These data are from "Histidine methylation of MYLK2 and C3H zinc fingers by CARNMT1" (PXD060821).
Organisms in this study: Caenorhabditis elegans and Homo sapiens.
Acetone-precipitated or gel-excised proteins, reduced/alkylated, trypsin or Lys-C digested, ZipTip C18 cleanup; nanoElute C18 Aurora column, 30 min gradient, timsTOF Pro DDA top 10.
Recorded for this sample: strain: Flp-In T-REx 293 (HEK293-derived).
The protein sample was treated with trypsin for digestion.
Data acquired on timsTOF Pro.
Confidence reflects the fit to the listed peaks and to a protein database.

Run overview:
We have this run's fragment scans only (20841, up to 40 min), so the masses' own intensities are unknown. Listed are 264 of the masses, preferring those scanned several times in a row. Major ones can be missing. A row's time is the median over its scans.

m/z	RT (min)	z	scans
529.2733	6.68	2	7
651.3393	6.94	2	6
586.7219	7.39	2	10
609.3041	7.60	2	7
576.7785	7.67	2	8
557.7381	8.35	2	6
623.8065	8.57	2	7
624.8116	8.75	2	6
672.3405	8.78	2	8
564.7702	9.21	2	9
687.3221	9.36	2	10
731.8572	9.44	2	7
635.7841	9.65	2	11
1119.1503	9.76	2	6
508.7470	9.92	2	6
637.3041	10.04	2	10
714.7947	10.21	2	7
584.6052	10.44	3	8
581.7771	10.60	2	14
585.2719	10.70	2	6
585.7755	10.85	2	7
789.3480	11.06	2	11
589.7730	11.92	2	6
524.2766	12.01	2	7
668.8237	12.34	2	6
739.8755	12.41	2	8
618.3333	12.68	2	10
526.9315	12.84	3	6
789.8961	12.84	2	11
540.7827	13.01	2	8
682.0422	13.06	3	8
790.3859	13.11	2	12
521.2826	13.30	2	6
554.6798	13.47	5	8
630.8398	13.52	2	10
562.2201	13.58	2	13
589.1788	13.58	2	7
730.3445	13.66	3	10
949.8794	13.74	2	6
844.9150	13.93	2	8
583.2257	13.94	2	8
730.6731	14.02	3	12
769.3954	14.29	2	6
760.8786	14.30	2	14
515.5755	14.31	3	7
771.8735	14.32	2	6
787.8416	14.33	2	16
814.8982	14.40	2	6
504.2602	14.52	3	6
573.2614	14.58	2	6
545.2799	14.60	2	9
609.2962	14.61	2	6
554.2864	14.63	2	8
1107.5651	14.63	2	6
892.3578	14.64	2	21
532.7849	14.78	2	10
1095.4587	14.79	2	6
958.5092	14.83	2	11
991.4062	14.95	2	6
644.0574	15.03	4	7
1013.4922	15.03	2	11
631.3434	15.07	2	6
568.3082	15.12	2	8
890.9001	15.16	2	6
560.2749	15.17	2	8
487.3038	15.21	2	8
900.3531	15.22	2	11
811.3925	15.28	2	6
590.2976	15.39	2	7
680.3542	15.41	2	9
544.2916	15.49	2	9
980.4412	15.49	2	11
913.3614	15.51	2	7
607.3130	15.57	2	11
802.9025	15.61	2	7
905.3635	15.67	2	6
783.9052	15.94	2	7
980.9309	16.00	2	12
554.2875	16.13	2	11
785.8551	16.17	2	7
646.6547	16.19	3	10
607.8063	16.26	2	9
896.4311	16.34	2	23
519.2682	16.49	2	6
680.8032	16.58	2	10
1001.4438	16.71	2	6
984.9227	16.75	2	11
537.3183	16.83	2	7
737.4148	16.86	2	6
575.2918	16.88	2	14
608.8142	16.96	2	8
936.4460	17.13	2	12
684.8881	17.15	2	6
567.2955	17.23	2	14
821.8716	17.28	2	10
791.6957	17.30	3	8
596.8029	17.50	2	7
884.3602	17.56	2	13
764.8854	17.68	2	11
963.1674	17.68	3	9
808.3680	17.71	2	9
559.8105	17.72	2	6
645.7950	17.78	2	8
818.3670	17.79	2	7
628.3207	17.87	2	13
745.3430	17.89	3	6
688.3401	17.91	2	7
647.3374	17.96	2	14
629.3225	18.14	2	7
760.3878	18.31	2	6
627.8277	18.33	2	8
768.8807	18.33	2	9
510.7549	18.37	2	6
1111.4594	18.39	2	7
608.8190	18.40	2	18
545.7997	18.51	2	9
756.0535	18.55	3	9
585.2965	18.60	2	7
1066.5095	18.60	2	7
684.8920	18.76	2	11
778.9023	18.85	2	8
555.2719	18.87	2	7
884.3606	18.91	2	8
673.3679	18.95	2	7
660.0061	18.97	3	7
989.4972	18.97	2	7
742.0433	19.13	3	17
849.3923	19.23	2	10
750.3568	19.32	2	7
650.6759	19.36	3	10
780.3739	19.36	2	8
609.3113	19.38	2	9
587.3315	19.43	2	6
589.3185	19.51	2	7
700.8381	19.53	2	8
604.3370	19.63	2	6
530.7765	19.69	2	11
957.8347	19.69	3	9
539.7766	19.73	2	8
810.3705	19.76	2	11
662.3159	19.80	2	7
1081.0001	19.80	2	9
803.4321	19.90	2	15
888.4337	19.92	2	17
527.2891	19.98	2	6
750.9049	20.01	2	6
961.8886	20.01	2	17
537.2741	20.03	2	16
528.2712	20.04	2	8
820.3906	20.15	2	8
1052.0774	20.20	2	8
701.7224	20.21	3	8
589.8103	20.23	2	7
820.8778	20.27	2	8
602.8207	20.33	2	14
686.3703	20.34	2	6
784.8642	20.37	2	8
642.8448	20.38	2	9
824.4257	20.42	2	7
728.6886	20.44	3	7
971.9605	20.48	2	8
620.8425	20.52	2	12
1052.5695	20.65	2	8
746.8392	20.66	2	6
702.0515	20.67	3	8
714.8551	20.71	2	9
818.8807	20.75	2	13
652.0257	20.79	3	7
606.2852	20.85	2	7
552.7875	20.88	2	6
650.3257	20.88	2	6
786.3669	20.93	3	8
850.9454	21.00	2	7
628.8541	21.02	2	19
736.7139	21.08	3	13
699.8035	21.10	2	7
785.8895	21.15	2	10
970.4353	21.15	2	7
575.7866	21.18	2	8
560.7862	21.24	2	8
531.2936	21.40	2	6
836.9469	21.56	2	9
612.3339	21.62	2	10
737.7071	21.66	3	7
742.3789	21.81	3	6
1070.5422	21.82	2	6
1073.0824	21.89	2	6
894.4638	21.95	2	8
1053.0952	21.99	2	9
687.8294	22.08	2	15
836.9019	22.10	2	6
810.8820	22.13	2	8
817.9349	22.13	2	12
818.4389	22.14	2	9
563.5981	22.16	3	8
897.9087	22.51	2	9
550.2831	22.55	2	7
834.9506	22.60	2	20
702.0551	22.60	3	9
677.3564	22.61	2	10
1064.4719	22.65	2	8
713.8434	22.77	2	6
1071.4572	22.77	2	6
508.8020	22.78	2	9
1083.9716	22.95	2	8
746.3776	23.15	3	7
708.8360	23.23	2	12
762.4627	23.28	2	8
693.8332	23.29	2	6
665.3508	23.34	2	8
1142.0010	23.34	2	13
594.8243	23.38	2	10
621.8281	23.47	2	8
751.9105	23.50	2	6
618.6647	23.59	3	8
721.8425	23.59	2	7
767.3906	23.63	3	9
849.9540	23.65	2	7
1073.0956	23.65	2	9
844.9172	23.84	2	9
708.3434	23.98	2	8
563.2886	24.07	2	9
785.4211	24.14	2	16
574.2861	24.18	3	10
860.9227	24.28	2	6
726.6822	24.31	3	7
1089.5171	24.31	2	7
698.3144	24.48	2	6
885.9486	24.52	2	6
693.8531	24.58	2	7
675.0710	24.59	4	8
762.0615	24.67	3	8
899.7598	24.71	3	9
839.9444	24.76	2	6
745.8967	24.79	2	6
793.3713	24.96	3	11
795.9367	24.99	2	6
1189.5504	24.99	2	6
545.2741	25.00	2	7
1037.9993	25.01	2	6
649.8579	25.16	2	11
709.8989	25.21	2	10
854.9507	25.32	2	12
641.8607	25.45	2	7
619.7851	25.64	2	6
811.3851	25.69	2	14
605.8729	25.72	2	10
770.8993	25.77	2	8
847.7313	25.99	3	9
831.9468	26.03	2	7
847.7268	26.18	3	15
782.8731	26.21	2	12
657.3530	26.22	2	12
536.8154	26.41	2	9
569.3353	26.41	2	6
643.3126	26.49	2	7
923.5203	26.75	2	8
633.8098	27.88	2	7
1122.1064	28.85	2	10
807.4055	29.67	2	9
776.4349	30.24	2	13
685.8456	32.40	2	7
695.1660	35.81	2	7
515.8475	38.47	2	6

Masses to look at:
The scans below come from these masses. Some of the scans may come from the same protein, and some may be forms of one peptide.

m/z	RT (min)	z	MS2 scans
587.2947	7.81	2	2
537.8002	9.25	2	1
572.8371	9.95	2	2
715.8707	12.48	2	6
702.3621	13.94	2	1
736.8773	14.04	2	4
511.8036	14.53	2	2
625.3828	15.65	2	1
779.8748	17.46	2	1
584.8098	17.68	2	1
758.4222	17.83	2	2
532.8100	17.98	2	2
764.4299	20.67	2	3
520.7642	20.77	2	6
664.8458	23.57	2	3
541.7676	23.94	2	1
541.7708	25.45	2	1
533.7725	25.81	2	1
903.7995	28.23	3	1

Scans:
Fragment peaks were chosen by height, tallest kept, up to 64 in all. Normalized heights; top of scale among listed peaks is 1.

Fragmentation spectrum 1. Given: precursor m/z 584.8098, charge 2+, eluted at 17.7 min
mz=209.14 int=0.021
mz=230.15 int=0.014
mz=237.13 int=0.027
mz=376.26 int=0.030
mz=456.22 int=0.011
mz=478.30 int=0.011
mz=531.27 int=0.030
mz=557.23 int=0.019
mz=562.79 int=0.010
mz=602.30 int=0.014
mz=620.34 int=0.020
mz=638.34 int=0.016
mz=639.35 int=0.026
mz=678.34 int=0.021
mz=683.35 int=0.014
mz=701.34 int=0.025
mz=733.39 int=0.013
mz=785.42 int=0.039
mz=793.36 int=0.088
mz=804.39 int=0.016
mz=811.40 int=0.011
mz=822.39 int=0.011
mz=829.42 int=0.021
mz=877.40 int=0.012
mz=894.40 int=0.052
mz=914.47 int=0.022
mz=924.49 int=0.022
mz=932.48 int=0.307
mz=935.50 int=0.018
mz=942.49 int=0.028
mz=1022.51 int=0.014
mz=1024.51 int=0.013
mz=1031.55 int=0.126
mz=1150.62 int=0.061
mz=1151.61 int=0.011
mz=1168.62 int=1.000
Peptide call: HVFFFDTKK
Conf.: 0.99
Alternatives: -
From: Probable U3 small nucleolar RNA-associated protein 11 (UTP11, Q9Y3A2, Homo sapiens)
Matched peaks: y3 = 376.26; y5 = 638.34; y6 = 785.42; y7 = 932.48; y8 = 1031.55; b2 = 237.13; b4 = 531.27; b5 = 678.34; b6 = 793.36; b7 = 894.40; b8 = 1022.51; y5-H2O = 620.34; y7-H2O = 914.47; a2 = 209.14; p = 1168.62; FFFD internal = 557.23

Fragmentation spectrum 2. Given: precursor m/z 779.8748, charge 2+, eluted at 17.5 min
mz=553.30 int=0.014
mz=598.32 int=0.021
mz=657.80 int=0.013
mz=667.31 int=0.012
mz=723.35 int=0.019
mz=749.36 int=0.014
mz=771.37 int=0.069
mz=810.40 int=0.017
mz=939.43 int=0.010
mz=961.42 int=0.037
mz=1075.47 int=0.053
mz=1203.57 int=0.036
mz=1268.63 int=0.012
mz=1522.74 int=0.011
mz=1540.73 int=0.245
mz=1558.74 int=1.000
Peptide call: [Acetyl]-ALEKNPDEFYYK
Conf.: 0.85
Alternatives: something unlisted (0.15)
From: Probable U3 small nucleolar RNA-associated protein 11 (UTP11, Q9Y3A2, Homo sapiens)
Matched peaks: y5 = 749.36; y7 = 961.42; y8 = 1075.47; y9 = 1203.57; y11²⁺ = 723.35; b5 = 598.32; b7 = 810.40; b8 = 939.43; y10-H2O²⁺ = 657.80; p-NH3²⁺ = 771.37; p = 1558.74

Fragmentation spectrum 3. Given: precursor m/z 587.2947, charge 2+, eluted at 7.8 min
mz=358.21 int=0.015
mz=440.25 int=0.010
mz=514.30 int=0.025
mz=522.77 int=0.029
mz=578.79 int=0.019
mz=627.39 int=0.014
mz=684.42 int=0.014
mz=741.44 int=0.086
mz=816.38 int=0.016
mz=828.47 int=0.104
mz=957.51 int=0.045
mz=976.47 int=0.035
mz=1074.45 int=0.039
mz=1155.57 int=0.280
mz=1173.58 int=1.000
Peptide call: ESESGGLRPNK
Conf.: 0.99
Alternatives: -
From: Mediator of RNA polymerase II transcription subunit 8 (MED8, Q96G25, Homo sapiens)
Matched peaks: y3 = 358.21; y4 = 514.30; y5 = 627.39; y6 = 684.42; y7 = 741.44; y8 = 828.47; y9 = 957.51; y10²⁺ = 522.77; b8 = 816.38; p-NH3²⁺ = 578.79; p = 1173.58

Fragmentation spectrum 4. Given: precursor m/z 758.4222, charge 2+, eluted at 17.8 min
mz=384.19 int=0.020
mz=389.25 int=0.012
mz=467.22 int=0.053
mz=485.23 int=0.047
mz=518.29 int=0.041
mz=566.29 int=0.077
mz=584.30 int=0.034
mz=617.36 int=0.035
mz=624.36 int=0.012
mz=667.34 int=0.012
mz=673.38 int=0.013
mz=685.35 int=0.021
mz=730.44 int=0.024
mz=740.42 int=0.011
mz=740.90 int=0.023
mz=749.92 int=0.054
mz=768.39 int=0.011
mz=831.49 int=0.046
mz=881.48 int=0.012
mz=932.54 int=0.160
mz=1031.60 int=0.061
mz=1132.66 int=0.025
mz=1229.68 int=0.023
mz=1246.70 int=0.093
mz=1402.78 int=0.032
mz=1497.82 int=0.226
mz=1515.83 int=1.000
Peptide call: LQDQVTTSLELLR
Conf.: 0.90
Alternatives: -
From: Probable phospholipid-transporting ATPase tat-5 (tat-5, G5EBH1, Caenorhabditis elegans)
Matched peaks: y6 = 730.44; y7 = 831.49; y8 = 932.54; y9 = 1031.60; b4 = 485.23; b5 = 584.30; b6 = 685.35; b4-H2O = 467.22; b5-H2O = 566.29; b6-H2O = 667.34; b7-H2O = 768.39; p-NH3²⁺ = 749.92; p = 1515.83

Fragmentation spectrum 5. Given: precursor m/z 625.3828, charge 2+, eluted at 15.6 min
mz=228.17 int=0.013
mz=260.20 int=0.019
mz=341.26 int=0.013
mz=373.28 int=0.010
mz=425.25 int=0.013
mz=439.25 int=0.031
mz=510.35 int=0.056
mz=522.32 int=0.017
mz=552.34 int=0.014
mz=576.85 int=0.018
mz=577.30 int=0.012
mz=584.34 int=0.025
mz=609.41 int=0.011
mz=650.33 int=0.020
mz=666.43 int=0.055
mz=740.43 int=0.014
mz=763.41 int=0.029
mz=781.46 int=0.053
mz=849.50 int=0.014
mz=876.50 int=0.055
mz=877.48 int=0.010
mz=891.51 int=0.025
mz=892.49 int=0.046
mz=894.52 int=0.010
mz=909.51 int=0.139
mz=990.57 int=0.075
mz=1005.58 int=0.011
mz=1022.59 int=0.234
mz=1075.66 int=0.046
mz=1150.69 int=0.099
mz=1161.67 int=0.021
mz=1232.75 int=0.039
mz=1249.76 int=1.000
Peptide call: VKLQDGVHIIK
Conf.: 0.99
Alternatives: -
From: Probable U3 small nucleolar RNA-associated protein 11 (UTP11, Q9Y3A2, Homo sapiens)
Matched peaks: y2 = 260.20; y3 = 373.28; y4 = 510.35; y5 = 609.41; y6 = 666.43; y7 = 781.46; y8 = 909.51; y9 = 1022.59; y10 = 1150.69; b2 = 228.17; b3 = 341.26; b5 = 584.34; b7 = 740.43; b8 = 877.48; b8²⁺ = 439.25; b9 = 990.57; b10²⁺ = 552.34; y8-H2O = 891.51; y8-NH3 = 892.49; y9-NH3 = 1005.58; p = 1249.76

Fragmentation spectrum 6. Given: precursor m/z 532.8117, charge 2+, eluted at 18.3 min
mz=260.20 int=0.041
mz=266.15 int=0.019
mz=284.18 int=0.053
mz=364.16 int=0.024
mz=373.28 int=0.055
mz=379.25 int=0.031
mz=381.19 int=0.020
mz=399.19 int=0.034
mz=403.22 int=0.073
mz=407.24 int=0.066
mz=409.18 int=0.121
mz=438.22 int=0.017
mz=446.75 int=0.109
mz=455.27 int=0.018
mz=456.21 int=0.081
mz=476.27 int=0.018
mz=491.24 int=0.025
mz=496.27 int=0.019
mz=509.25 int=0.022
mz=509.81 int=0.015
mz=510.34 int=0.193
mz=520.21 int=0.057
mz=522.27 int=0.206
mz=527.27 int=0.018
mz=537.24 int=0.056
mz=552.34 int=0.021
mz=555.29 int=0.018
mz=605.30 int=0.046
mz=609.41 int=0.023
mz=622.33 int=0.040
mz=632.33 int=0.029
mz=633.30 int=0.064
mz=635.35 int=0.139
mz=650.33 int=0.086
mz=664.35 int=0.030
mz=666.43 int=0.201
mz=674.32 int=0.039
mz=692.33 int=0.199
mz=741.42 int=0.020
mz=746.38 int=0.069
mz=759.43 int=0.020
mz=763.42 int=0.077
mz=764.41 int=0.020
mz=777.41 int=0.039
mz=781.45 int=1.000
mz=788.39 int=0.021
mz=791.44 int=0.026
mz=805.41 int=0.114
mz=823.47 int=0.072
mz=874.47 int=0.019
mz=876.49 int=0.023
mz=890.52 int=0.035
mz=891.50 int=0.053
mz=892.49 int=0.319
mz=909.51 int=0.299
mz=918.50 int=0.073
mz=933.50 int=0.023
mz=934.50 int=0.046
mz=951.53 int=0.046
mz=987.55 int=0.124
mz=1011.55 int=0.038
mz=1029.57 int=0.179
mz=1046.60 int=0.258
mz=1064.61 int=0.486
Against scan 5, this peptide measures about 185.14 Da lighter. Recurring here: that scan's y2, y3, y4, y5, y6, y7 and y8. Shifted by that mass: that scan's b5 to 399.19 (b3 here), b8 to 692.33 (b6 here), b9 to 805.41 (b7 here).
Peptide call: [Acetyl]-LQDGVHIIK
Conf.: 0.90
Alternatives: -
From: Probable U3 small nucleolar RNA-associated protein 11 (UTP11, Q9Y3A2, Homo sapiens)
Matched peaks: y2 = 260.20; y3 = 373.28; y4 = 510.34; y5 = 609.41; y6 = 666.43; y7 = 781.45; y8 = 909.51; y8²⁺ = 455.27; b3 = 399.19; b4 = 456.21; b6 = 692.33; b7 = 805.41; b7²⁺ = 403.22; b8 = 918.50; y8-H2O = 891.50; y8-NH3 = 892.49; y8-NH3²⁺ = 446.75; b2-H2O = 266.15; b6-H2O = 674.32; b7-NH3 = 788.39; p = 1064.61; GVHI internal = 407.24; DGVH internal = 409.18

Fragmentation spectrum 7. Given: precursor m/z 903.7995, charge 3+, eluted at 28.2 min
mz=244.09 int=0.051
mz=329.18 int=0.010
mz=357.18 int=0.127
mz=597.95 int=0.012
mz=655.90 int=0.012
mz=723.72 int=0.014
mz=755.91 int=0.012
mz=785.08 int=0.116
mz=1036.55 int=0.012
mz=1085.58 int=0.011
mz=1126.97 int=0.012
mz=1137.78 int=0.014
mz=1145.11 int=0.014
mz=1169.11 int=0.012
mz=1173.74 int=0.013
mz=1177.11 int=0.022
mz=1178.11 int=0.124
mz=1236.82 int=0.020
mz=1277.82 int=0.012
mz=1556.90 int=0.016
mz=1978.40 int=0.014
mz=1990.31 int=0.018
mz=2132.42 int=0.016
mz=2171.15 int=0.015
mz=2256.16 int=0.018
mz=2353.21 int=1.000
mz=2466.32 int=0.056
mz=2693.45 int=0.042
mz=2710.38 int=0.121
Peptide call: DQIPSPGLM[Oxidation]VFPKPVTALEYTFSR
Conf.: 0.60
Alternatives: something unlisted (0.40)
From: Sodium/potassium-transporting ATPase subunit beta-3 (ATP1B3, P54709, Homo sapiens), if the peptide is right
Matched peaks: y18²⁺ = 1036.55; y20 = 2256.16; y21 = 2353.21; y21²⁺ = 1177.11; y21³⁺ = 785.08; y22 = 2466.32; b2 = 244.09; b3 = 357.18; y21-CH4SO²⁺ = 1145.11; a3 = 329.18

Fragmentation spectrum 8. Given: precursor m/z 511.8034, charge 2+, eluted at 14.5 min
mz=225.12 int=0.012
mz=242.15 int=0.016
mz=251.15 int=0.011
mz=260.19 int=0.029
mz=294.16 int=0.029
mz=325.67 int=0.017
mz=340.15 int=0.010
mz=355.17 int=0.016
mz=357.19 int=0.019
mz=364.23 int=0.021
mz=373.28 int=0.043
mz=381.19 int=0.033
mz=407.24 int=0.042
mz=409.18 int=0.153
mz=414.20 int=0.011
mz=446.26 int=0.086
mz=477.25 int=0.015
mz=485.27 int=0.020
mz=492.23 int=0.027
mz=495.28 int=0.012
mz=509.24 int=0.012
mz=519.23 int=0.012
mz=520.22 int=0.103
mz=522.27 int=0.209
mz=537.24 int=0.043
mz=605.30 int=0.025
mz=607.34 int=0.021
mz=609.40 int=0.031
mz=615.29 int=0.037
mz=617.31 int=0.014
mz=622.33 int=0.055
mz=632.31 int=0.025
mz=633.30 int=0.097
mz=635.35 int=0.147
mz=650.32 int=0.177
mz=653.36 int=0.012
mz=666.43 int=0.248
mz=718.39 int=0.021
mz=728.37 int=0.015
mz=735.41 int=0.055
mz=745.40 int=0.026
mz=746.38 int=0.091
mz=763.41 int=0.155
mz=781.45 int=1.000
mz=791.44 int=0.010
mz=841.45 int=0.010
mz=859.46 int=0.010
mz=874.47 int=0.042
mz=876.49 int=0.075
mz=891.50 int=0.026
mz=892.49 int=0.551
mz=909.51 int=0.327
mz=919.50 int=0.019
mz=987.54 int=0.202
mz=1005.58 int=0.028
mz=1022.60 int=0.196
Against scan 6, the neutral mass is about 42.02 Da lighter. Shared peaks include scan 6's y2, y3, y5, y6, y7 and y8. Moved by the same mass: scan 6's b4 to 414.20, b6 to 650.32, b7 to 763.41, b8 to 876.49.
Peptide call: LQDGVHIIK
Conf.: 0.99
Alternatives: -
From: Probable U3 small nucleolar RNA-associated protein 11 (UTP11, Q9Y3A2, Homo sapiens)
Matched peaks: y2 = 260.19; y3 = 373.28; y5 = 609.40; y6 = 666.43; y7 = 781.45; y8 = 909.51; b2 = 242.15; b4 = 414.20; b6 = 650.32; b6²⁺ = 325.67; b7 = 763.41; b8 = 876.49; y8-H2O = 891.50; y8-NH3 = 892.49; y8-H2O²⁺ = 446.26; b2-NH3 = 225.12; b3-NH3 = 340.15; b6-H2O = 632.31; b6-NH3 = 633.30; b7-H2O = 745.40; b7-NH3 = 746.38; b8-NH3 = 859.46; a6 = 622.33; a7 = 735.41; HII internal = 364.23; GVHI internal = 407.24; DGVH internal = 409.18

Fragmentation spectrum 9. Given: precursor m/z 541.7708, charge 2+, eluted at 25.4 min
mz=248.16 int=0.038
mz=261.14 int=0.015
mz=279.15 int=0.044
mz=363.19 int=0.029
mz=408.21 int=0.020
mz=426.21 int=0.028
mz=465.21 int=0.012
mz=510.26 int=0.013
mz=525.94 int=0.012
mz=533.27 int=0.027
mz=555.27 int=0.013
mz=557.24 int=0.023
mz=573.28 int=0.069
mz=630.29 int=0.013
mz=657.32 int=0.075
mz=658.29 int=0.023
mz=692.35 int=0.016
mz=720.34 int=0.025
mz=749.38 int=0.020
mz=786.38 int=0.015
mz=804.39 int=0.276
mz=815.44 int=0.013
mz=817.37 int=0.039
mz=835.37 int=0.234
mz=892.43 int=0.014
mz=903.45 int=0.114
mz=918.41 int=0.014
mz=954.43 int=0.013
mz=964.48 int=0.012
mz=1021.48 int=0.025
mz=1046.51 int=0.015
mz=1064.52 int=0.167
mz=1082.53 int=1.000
Peptide call: [Acetyl]-HVFFFDTK
Conf.: 0.85
Alternatives: something unlisted (0.15)
From: Probable U3 small nucleolar RNA-associated protein 11 (UTP11, Q9Y3A2, Homo sapiens)
Matched peaks: y2 = 248.16; y3 = 363.19; y4 = 510.26; y5 = 657.32; y6 = 804.39; y7 = 903.45; b2 = 279.15; b3 = 426.21; b4 = 573.28; b5 = 720.34; b6 = 835.37; y6-H2O = 786.38; b2-H2O = 261.14; b3-H2O = 408.21; b4-H2O = 555.27; b6-H2O = 817.37; b7-H2O = 918.41; a5 = 692.35; p = 1082.53; FFFD internal = 557.24

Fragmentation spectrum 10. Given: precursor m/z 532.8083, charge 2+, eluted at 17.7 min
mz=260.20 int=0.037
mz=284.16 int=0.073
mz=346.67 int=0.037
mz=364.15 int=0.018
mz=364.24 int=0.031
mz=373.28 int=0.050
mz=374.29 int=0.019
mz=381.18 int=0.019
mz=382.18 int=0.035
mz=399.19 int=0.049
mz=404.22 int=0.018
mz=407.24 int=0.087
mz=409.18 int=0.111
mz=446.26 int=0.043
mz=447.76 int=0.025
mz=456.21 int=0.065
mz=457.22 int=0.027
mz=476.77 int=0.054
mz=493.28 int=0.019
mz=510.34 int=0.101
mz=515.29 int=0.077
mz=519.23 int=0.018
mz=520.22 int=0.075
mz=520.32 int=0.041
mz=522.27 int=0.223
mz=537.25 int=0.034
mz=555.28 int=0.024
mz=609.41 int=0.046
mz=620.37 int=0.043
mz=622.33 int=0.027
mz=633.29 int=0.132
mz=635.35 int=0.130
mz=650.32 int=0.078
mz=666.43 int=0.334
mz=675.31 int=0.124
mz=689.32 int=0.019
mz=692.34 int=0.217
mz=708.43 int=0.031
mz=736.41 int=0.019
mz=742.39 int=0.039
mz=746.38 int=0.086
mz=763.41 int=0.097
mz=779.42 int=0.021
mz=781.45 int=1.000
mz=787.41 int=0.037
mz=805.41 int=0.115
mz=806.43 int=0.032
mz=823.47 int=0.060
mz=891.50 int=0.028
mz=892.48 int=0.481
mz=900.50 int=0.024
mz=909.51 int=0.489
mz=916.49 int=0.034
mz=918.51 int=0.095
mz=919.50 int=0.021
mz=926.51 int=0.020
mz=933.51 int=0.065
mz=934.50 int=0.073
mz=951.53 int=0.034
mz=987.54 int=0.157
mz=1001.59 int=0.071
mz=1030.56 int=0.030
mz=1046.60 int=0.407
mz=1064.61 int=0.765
The same precursor as scan 6. Shared peaks include that scan's b8, y2, y3, y4, y5, y6, y7 and y8.
Peptide call: [Acetyl]-LQDGVHIIK
Conf.: 0.80
Alternatives: something unlisted (0.20)
From: Probable U3 small nucleolar RNA-associated protein 11 (UTP11, Q9Y3A2, Homo sapiens), if the peptide is right
Matched peaks: y2 = 260.20; y3 = 373.28; y4 = 510.34; y5 = 609.41; y6 = 666.43; y7 = 781.45; y8 = 909.51; b2 = 284.16; b3 = 399.19; b4 = 456.21; b5 = 555.28; b6 = 692.34; b6²⁺ = 346.67; b7 = 805.41; b8 = 918.51; y8-H2O = 891.50; y8-NH3 = 892.48; y8-H2O²⁺ = 446.26; b3-H2O = 381.18; b6-NH3 = 675.31; b7-H2O = 787.41; b8-H2O = 900.50; p = 1064.61; GVHI internal = 407.24; DGVH internal = 409.18

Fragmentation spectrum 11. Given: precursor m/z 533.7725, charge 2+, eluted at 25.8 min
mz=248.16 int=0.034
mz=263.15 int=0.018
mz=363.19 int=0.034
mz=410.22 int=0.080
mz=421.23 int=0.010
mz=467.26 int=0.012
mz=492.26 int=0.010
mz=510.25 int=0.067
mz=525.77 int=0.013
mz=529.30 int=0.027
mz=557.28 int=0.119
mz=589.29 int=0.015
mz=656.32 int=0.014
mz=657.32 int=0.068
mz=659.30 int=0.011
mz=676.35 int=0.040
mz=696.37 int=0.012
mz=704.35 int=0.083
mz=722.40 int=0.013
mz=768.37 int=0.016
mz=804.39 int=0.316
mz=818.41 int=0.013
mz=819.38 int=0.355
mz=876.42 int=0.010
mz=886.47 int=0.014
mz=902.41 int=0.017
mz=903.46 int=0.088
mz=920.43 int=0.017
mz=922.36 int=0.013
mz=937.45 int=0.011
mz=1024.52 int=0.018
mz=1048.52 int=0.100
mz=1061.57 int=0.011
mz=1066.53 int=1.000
Against scan 9, this peptide measures about 16.00 Da lighter. The peaks in common include scan 9's y2, y3, y4, y5, y6 and y7. Moved by the same mass: that scan's b2 to 263.15, b3 to 410.22, b4 to 557.28, b5 to 704.35, b6 to 819.38.
Peptide call: [Delta:H(2)C(2)]-HVFFFDTK
Conf.: 0.90
Alternatives: -
From: Probable U3 small nucleolar RNA-associated protein 11 (UTP11, Q9Y3A2, Homo sapiens)
Matched peaks: y2 = 248.16; y3 = 363.19; y4 = 510.25; y5 = 657.32; y6 = 804.39; y7 = 903.46; b2 = 263.15; b3 = 410.22; b4 = 557.28; b5 = 704.35; b6 = 819.38; b7 = 920.43; b7-H2O = 902.41; a5 = 676.35; p = 1066.53

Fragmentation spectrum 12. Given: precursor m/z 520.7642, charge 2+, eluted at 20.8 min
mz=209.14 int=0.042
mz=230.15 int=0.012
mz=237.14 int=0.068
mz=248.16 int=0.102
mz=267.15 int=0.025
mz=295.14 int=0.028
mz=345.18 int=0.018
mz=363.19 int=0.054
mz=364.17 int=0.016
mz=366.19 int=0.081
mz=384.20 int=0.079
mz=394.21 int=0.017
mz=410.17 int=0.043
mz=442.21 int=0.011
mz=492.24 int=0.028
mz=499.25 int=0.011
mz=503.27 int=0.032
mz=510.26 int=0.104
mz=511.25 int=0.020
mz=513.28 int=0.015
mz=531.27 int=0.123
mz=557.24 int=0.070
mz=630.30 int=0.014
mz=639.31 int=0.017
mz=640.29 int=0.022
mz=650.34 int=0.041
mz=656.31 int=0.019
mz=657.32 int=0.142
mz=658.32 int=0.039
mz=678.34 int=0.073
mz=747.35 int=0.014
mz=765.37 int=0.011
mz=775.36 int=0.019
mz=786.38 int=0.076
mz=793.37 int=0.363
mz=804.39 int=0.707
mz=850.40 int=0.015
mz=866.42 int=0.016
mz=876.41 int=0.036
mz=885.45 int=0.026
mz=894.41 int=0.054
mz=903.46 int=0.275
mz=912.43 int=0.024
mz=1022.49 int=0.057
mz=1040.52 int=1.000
Compared with scan 11, this peptide measures about 26.02 Da lighter. Shared peaks include that scan's y2, y3, y4, y5, y6 and y7. Shifted by that mass: scan 11's b2 to 237.14, b3 to 384.20, b4 to 531.27, b5 to 678.34, b6 to 793.37.
Peptide call: HVFFFDTK
Conf.: 0.99
Alternatives: -
From: Probable U3 small nucleolar RNA-associated protein 11 (UTP11, Q9Y3A2, Homo sapiens)
Matched peaks: y2 = 248.16; y3 = 363.19; y4 = 510.26; y5 = 657.32; y6 = 804.39; y7 = 903.46; b2 = 237.14; b3 = 384.20; b4 = 531.27; b5 = 678.34; b6 = 793.37; b7 = 894.41; y2-H2O = 230.15; y3-H2O = 345.18; y4-H2O = 492.24; y5-H2O = 639.31; y6-H2O = 786.38; y7-H2O = 885.45; b3-H2O = 366.19; b6-H2O = 775.36; b7-H2O = 876.41; a2 = 209.14; a4 = 503.27; a5 = 650.34; a6 = 765.37; a7 = 866.42; p = 1040.52; FF-CO internal = 267.15; FF internal = 295.14; VFF internal = 394.21; FFD internal = 410.17; FFF internal = 442.21; FFFD internal = 557.24

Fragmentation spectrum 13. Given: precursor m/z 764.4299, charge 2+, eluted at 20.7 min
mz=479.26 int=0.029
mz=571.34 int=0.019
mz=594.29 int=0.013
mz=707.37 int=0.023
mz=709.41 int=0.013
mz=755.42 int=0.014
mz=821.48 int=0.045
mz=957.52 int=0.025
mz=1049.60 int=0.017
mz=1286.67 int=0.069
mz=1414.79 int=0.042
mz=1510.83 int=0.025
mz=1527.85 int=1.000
Peptide call: LKSELHLLDFQGK
Conf.: 0.99
Alternatives: -
From: Probable U3 small nucleolar RNA-associated protein 11 (UTP11, Q9Y3A2, Homo sapiens)
Matched peaks: y4 = 479.26; y5 = 594.29; y6 = 707.37; y8 = 957.52; y11 = 1286.67; y12 = 1414.79; b5 = 571.34; b7 = 821.48; b9 = 1049.60; p-H2O²⁺ = 755.42; p = 1527.85

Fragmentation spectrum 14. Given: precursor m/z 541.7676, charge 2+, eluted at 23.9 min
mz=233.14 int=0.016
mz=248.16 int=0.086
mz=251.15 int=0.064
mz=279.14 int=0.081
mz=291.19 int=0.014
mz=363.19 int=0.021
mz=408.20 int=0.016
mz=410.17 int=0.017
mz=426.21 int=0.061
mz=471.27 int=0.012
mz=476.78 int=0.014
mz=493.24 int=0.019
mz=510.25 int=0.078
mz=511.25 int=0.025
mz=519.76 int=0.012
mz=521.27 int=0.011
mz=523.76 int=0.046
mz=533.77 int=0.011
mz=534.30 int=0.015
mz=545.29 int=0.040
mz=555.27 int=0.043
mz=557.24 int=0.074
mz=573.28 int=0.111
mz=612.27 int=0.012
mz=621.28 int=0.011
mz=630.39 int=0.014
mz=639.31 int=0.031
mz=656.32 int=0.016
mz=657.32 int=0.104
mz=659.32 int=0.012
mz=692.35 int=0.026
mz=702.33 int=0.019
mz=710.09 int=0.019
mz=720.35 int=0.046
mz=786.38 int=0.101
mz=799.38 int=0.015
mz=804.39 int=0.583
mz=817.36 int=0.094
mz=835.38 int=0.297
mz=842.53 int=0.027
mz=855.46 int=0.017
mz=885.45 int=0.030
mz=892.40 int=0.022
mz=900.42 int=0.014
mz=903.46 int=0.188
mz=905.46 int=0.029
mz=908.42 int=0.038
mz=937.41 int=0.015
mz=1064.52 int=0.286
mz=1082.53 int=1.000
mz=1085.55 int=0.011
Same precursor as scan 9, but 2 min earlier. Recurring here: scan 9's b5, b6, y2, y3, y4, y5, y6 and y7.
Peptide call: [Acetyl]-HVFFFDTK
Conf.: 0.85
Alternatives: something unlisted (0.15)
From: Probable U3 small nucleolar RNA-associated protein 11 (UTP11, Q9Y3A2, Homo sapiens)
Matched peaks: y2 = 248.16; y3 = 363.19; y4 = 510.25; y5 = 657.32; y6 = 804.39; y7 = 903.46; b2 = 279.14; b3 = 426.21; b4 = 573.28; b5 = 720.35; b6 = 835.38; y5-H2O = 639.31; y6-H2O = 786.38; y7-H2O = 885.45; b3-H2O = 408.20; b4-H2O = 555.27; b5-H2O = 702.33; b6-H2O = 817.36; a2 = 251.15; a4 = 545.29; a5 = 692.35; p = 1082.53; FFD internal = 410.17

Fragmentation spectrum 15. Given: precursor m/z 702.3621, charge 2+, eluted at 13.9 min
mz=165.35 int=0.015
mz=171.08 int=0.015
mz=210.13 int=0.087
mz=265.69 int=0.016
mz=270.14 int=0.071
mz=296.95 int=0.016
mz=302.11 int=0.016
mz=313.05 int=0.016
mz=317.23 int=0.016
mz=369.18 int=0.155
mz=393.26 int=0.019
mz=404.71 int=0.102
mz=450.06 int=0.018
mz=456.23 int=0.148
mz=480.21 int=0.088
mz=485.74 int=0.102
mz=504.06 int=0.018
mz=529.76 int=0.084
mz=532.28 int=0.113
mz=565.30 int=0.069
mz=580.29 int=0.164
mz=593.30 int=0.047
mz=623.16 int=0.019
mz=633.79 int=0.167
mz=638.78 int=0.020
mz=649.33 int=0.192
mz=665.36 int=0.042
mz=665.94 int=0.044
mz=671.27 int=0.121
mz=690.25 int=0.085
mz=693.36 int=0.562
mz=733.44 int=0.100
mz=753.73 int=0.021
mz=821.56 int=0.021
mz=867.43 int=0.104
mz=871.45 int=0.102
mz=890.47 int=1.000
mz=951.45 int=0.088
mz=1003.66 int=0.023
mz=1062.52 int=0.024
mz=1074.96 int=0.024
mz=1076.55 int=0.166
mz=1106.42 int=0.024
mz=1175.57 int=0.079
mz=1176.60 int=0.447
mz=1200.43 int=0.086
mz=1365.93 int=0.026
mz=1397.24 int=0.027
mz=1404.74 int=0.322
Peptide call: no confident match

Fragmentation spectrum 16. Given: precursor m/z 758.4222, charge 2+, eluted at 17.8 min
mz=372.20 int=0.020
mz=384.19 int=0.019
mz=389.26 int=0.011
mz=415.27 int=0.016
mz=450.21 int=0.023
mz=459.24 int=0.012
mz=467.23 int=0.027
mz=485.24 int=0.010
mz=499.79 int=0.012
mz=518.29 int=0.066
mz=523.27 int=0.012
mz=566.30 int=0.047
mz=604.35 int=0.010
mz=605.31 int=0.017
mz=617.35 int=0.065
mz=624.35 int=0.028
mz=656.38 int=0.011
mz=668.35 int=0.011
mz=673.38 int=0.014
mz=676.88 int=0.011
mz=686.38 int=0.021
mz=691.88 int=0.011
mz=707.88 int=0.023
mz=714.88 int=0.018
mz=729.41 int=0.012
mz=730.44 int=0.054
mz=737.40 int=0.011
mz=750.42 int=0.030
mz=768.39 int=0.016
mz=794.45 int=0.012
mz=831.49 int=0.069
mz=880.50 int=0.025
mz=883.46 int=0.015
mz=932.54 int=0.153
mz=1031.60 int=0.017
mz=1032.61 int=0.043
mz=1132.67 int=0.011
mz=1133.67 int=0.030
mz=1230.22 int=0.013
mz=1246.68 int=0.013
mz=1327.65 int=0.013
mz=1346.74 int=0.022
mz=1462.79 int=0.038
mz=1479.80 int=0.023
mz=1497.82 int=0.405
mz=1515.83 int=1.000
Same precursor as scan 4 and at about the same time. Shared peaks include scan 4's b4, y6, y7, y8 and y9.
Peptide call: LQDQVTTSLELLR
Conf.: 0.90
Alternatives: -
From: Probable phospholipid-transporting ATPase tat-5 (tat-5, G5EBH1, Caenorhabditis elegans)
Matched peaks: y6 = 730.44; y7 = 831.49; y8 = 932.54; y9 = 1031.60; b4 = 485.24; b7-H2O = 768.39; p = 1515.83

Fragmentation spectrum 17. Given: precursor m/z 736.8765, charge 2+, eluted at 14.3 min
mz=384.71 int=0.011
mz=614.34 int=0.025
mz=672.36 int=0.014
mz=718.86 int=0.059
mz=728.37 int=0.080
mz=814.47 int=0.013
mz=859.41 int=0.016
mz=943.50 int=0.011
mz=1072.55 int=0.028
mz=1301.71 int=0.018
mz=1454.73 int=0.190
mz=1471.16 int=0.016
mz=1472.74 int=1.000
Peptide call: [Acetyl]-ETKEEVTPEQLK
Conf.: 0.30
Alternatives: something unlisted (0.70)
From: Probable U3 small nucleolar RNA-associated protein 11 (UTP11, Q9Y3A2, Homo sapiens), if the peptide is right
Matched peaks: y5 = 614.34; y7 = 814.47; y8 = 943.50; y9 = 1072.55; y11 = 1301.71; b7 = 859.41; p-NH3²⁺ = 728.37; p = 1472.74

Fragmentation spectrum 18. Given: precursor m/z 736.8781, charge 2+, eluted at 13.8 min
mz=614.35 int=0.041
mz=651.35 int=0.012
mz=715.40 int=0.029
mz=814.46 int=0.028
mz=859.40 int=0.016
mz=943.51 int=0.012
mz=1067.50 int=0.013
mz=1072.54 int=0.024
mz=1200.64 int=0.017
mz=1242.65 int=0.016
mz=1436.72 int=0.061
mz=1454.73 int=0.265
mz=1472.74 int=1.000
Peptide call: [Acetyl]-ETKEEVTPEQLK
Conf.: 0.40
Alternatives: something unlisted (0.60)
From: Probable U3 small nucleolar RNA-associated protein 11 (UTP11, Q9Y3A2, Homo sapiens), if the peptide is right
Matched peaks: y5 = 614.35; y6 = 715.40; y7 = 814.46; y8 = 943.51; y9 = 1072.54; y10 = 1200.64; y11²⁺ = 651.35; b7 = 859.40; p = 1472.74

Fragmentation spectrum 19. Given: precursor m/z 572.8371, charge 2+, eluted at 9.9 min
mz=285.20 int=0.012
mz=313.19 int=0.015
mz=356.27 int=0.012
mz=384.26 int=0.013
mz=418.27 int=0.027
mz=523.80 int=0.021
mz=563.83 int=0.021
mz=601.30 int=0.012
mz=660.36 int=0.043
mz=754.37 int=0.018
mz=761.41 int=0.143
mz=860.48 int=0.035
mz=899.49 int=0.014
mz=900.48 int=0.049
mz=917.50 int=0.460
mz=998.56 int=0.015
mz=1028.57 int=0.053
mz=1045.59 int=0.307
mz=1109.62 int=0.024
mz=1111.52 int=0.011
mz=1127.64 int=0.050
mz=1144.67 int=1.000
Peptide call: VKGVTNQTGLK
Conf.: 0.99
Alternatives: -
From: Probable U3 small nucleolar RNA-associated protein 11 (UTP11, Q9Y3A2, Homo sapiens)
Matched peaks: y4 = 418.27; y6 = 660.36; y7 = 761.41; y8 = 860.48; y9 = 917.50; y10 = 1045.59; b4 = 384.26; b10 = 998.56; y9-H2O = 899.49; y9-NH3 = 900.48; y10-NH3 = 1028.57; p-H2O²⁺ = 563.83; p = 1144.67

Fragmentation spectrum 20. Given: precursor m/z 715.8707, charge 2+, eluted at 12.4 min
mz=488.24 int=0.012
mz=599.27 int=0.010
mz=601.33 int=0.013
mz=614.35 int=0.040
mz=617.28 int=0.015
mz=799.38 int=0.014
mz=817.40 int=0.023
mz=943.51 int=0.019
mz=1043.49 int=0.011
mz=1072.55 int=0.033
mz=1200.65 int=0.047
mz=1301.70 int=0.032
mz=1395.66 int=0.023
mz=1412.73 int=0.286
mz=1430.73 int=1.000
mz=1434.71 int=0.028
Peptide call: ETKEEVTPEQLK
Conf.: 0.99
Alternatives: -
From: Probable U3 small nucleolar RNA-associated protein 11 (UTP11, Q9Y3A2, Homo sapiens)
Matched peaks: y5 = 614.35; y8 = 943.51; y9 = 1072.55; y10 = 1200.65; y11 = 1301.70; b4 = 488.24; b5 = 617.28; b7 = 817.40; b9 = 1043.49; b5-H2O = 599.27; b7-H2O = 799.38; p = 1430.73

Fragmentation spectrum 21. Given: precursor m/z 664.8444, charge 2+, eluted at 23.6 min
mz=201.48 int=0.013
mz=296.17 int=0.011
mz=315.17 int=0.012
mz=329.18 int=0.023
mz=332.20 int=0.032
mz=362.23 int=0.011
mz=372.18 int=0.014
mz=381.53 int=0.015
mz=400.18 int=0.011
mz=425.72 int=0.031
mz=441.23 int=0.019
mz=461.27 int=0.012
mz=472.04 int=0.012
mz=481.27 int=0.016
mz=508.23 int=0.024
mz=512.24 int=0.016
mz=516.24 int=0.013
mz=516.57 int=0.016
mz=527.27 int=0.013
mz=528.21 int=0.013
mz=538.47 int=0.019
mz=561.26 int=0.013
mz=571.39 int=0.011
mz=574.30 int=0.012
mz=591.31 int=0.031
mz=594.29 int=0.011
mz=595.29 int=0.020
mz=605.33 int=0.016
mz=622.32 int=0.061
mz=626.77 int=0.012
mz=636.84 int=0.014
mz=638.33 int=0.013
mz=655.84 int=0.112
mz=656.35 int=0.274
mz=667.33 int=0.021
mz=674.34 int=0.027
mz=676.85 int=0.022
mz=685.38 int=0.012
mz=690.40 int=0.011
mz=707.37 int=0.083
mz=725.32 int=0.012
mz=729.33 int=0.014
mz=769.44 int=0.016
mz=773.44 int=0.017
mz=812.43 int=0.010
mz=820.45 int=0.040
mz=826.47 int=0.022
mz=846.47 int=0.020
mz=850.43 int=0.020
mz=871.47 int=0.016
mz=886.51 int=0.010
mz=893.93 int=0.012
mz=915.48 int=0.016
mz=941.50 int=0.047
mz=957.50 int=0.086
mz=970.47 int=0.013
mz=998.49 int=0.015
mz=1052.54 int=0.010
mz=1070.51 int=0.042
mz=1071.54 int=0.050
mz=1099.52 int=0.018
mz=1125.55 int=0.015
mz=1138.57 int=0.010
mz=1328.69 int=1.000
Against scan 13, the neutral mass is about 199.17 Da lighter. Recurring here: scan 13's y5, y6 and y8. Shifted by that mass: scan 13's b5 to 372.18 (b3 here), b7 to 622.32 (b5 here), b9 to 850.43 (b7 here).
Peptide call: [Acetyl]-SELHLLDFQGK
Conf.: 0.70
Alternatives: something unlisted (0.30)
From: Probable U3 small nucleolar RNA-associated protein 11 (UTP11, Q9Y3A2, Homo sapiens), if the peptide is right
Matched peaks: y5 = 594.29; y6 = 707.37; y7 = 820.45; y8 = 957.50; b3 = 372.18; b5 = 622.32; b7 = 850.43; b7²⁺ = 425.72; b9 = 1125.55; y3-NH3 = 315.17; p-H2O²⁺ = 655.84; p = 1328.69

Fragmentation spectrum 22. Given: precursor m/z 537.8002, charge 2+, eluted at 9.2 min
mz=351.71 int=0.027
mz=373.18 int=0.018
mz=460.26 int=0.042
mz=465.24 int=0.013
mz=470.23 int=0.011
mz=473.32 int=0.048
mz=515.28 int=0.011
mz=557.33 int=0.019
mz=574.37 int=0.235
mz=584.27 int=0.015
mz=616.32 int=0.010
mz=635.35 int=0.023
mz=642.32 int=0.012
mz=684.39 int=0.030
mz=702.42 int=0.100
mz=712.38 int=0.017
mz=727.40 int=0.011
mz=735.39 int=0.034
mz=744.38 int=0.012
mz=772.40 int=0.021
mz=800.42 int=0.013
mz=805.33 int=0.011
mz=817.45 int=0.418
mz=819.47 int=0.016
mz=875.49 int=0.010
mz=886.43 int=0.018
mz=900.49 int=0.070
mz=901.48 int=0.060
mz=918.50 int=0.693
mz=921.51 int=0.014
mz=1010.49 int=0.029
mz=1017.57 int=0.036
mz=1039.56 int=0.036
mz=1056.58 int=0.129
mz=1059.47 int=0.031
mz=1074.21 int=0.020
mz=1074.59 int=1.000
Peptide call: GVTN[Deamidated]QTGLKR
Conf.: 0.98
Alternatives: -
From: Probable U3 small nucleolar RNA-associated protein 11 (UTP11, Q9Y3A2, Homo sapiens)
Matched peaks: y4 = 473.32; y5 = 574.37; y6 = 702.42; y6²⁺ = 351.71; y7 = 817.45; y8 = 918.50; y9 = 1017.57; b4 = 373.18; b8 = 772.40; b9 = 900.49; y5-NH3 = 557.33; y7-NH3 = 800.42; y8-NH3 = 901.48; b6-H2O = 584.27; p = 1074.59

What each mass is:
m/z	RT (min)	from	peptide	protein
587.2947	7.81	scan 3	ESESGGLRPNK	MED8
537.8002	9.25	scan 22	GVTN[Deamidated]QTGLKR	UTP11
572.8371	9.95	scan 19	VKGVTNQTGLK	UTP11
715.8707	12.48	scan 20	ETKEEVTPEQLK	UTP11
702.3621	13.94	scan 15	unassigned	-
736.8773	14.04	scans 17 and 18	[Acetyl]-ETKEEVTPEQLK (only a guess)	UTP11, if the peptide is right
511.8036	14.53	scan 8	LQDGVHIIK	UTP11
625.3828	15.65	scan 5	VKLQDGVHIIK	UTP11
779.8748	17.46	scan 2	[Acetyl]-ALEKNPDEFYYK	UTP11
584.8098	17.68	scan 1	HVFFFDTKK	UTP11
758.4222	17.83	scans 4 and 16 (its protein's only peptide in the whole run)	LQDQVTTSLELLR	tat-5 (rests on one peptide)
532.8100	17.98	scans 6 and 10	[Acetyl]-LQDGVHIIK	UTP11
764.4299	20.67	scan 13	LKSELHLLDFQGK	UTP11
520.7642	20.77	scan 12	HVFFFDTK	UTP11
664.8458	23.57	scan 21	[Acetyl]-SELHLLDFQGK (uncertain)	UTP11, if the peptide is right
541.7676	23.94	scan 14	[Acetyl]-HVFFFDTK	UTP11
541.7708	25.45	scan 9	[Acetyl]-HVFFFDTK	UTP11
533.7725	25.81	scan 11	[Delta:H(2)C(2)]-HVFFFDTK	UTP11
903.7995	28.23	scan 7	DQIPSPGLM[Oxidation]VFPKPVTALEYTFSR (uncertain)	ATP1B3, if the peptide is right

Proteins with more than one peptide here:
- Scans 1, 2, 5, 6, 8, 9, 11, 12, 13, 14, 19, 20 and 22: 9 peptides of Probable U3 small nucleolar RNA-associated protein 11 (UTP11, Q9Y3A2, Homo sapiens). These scans cover residues 58-69, 73-95, 119-131, 136-144 and 179-190 of its 253 residues. Scans 10, 17, 18 and 21 may belong here too.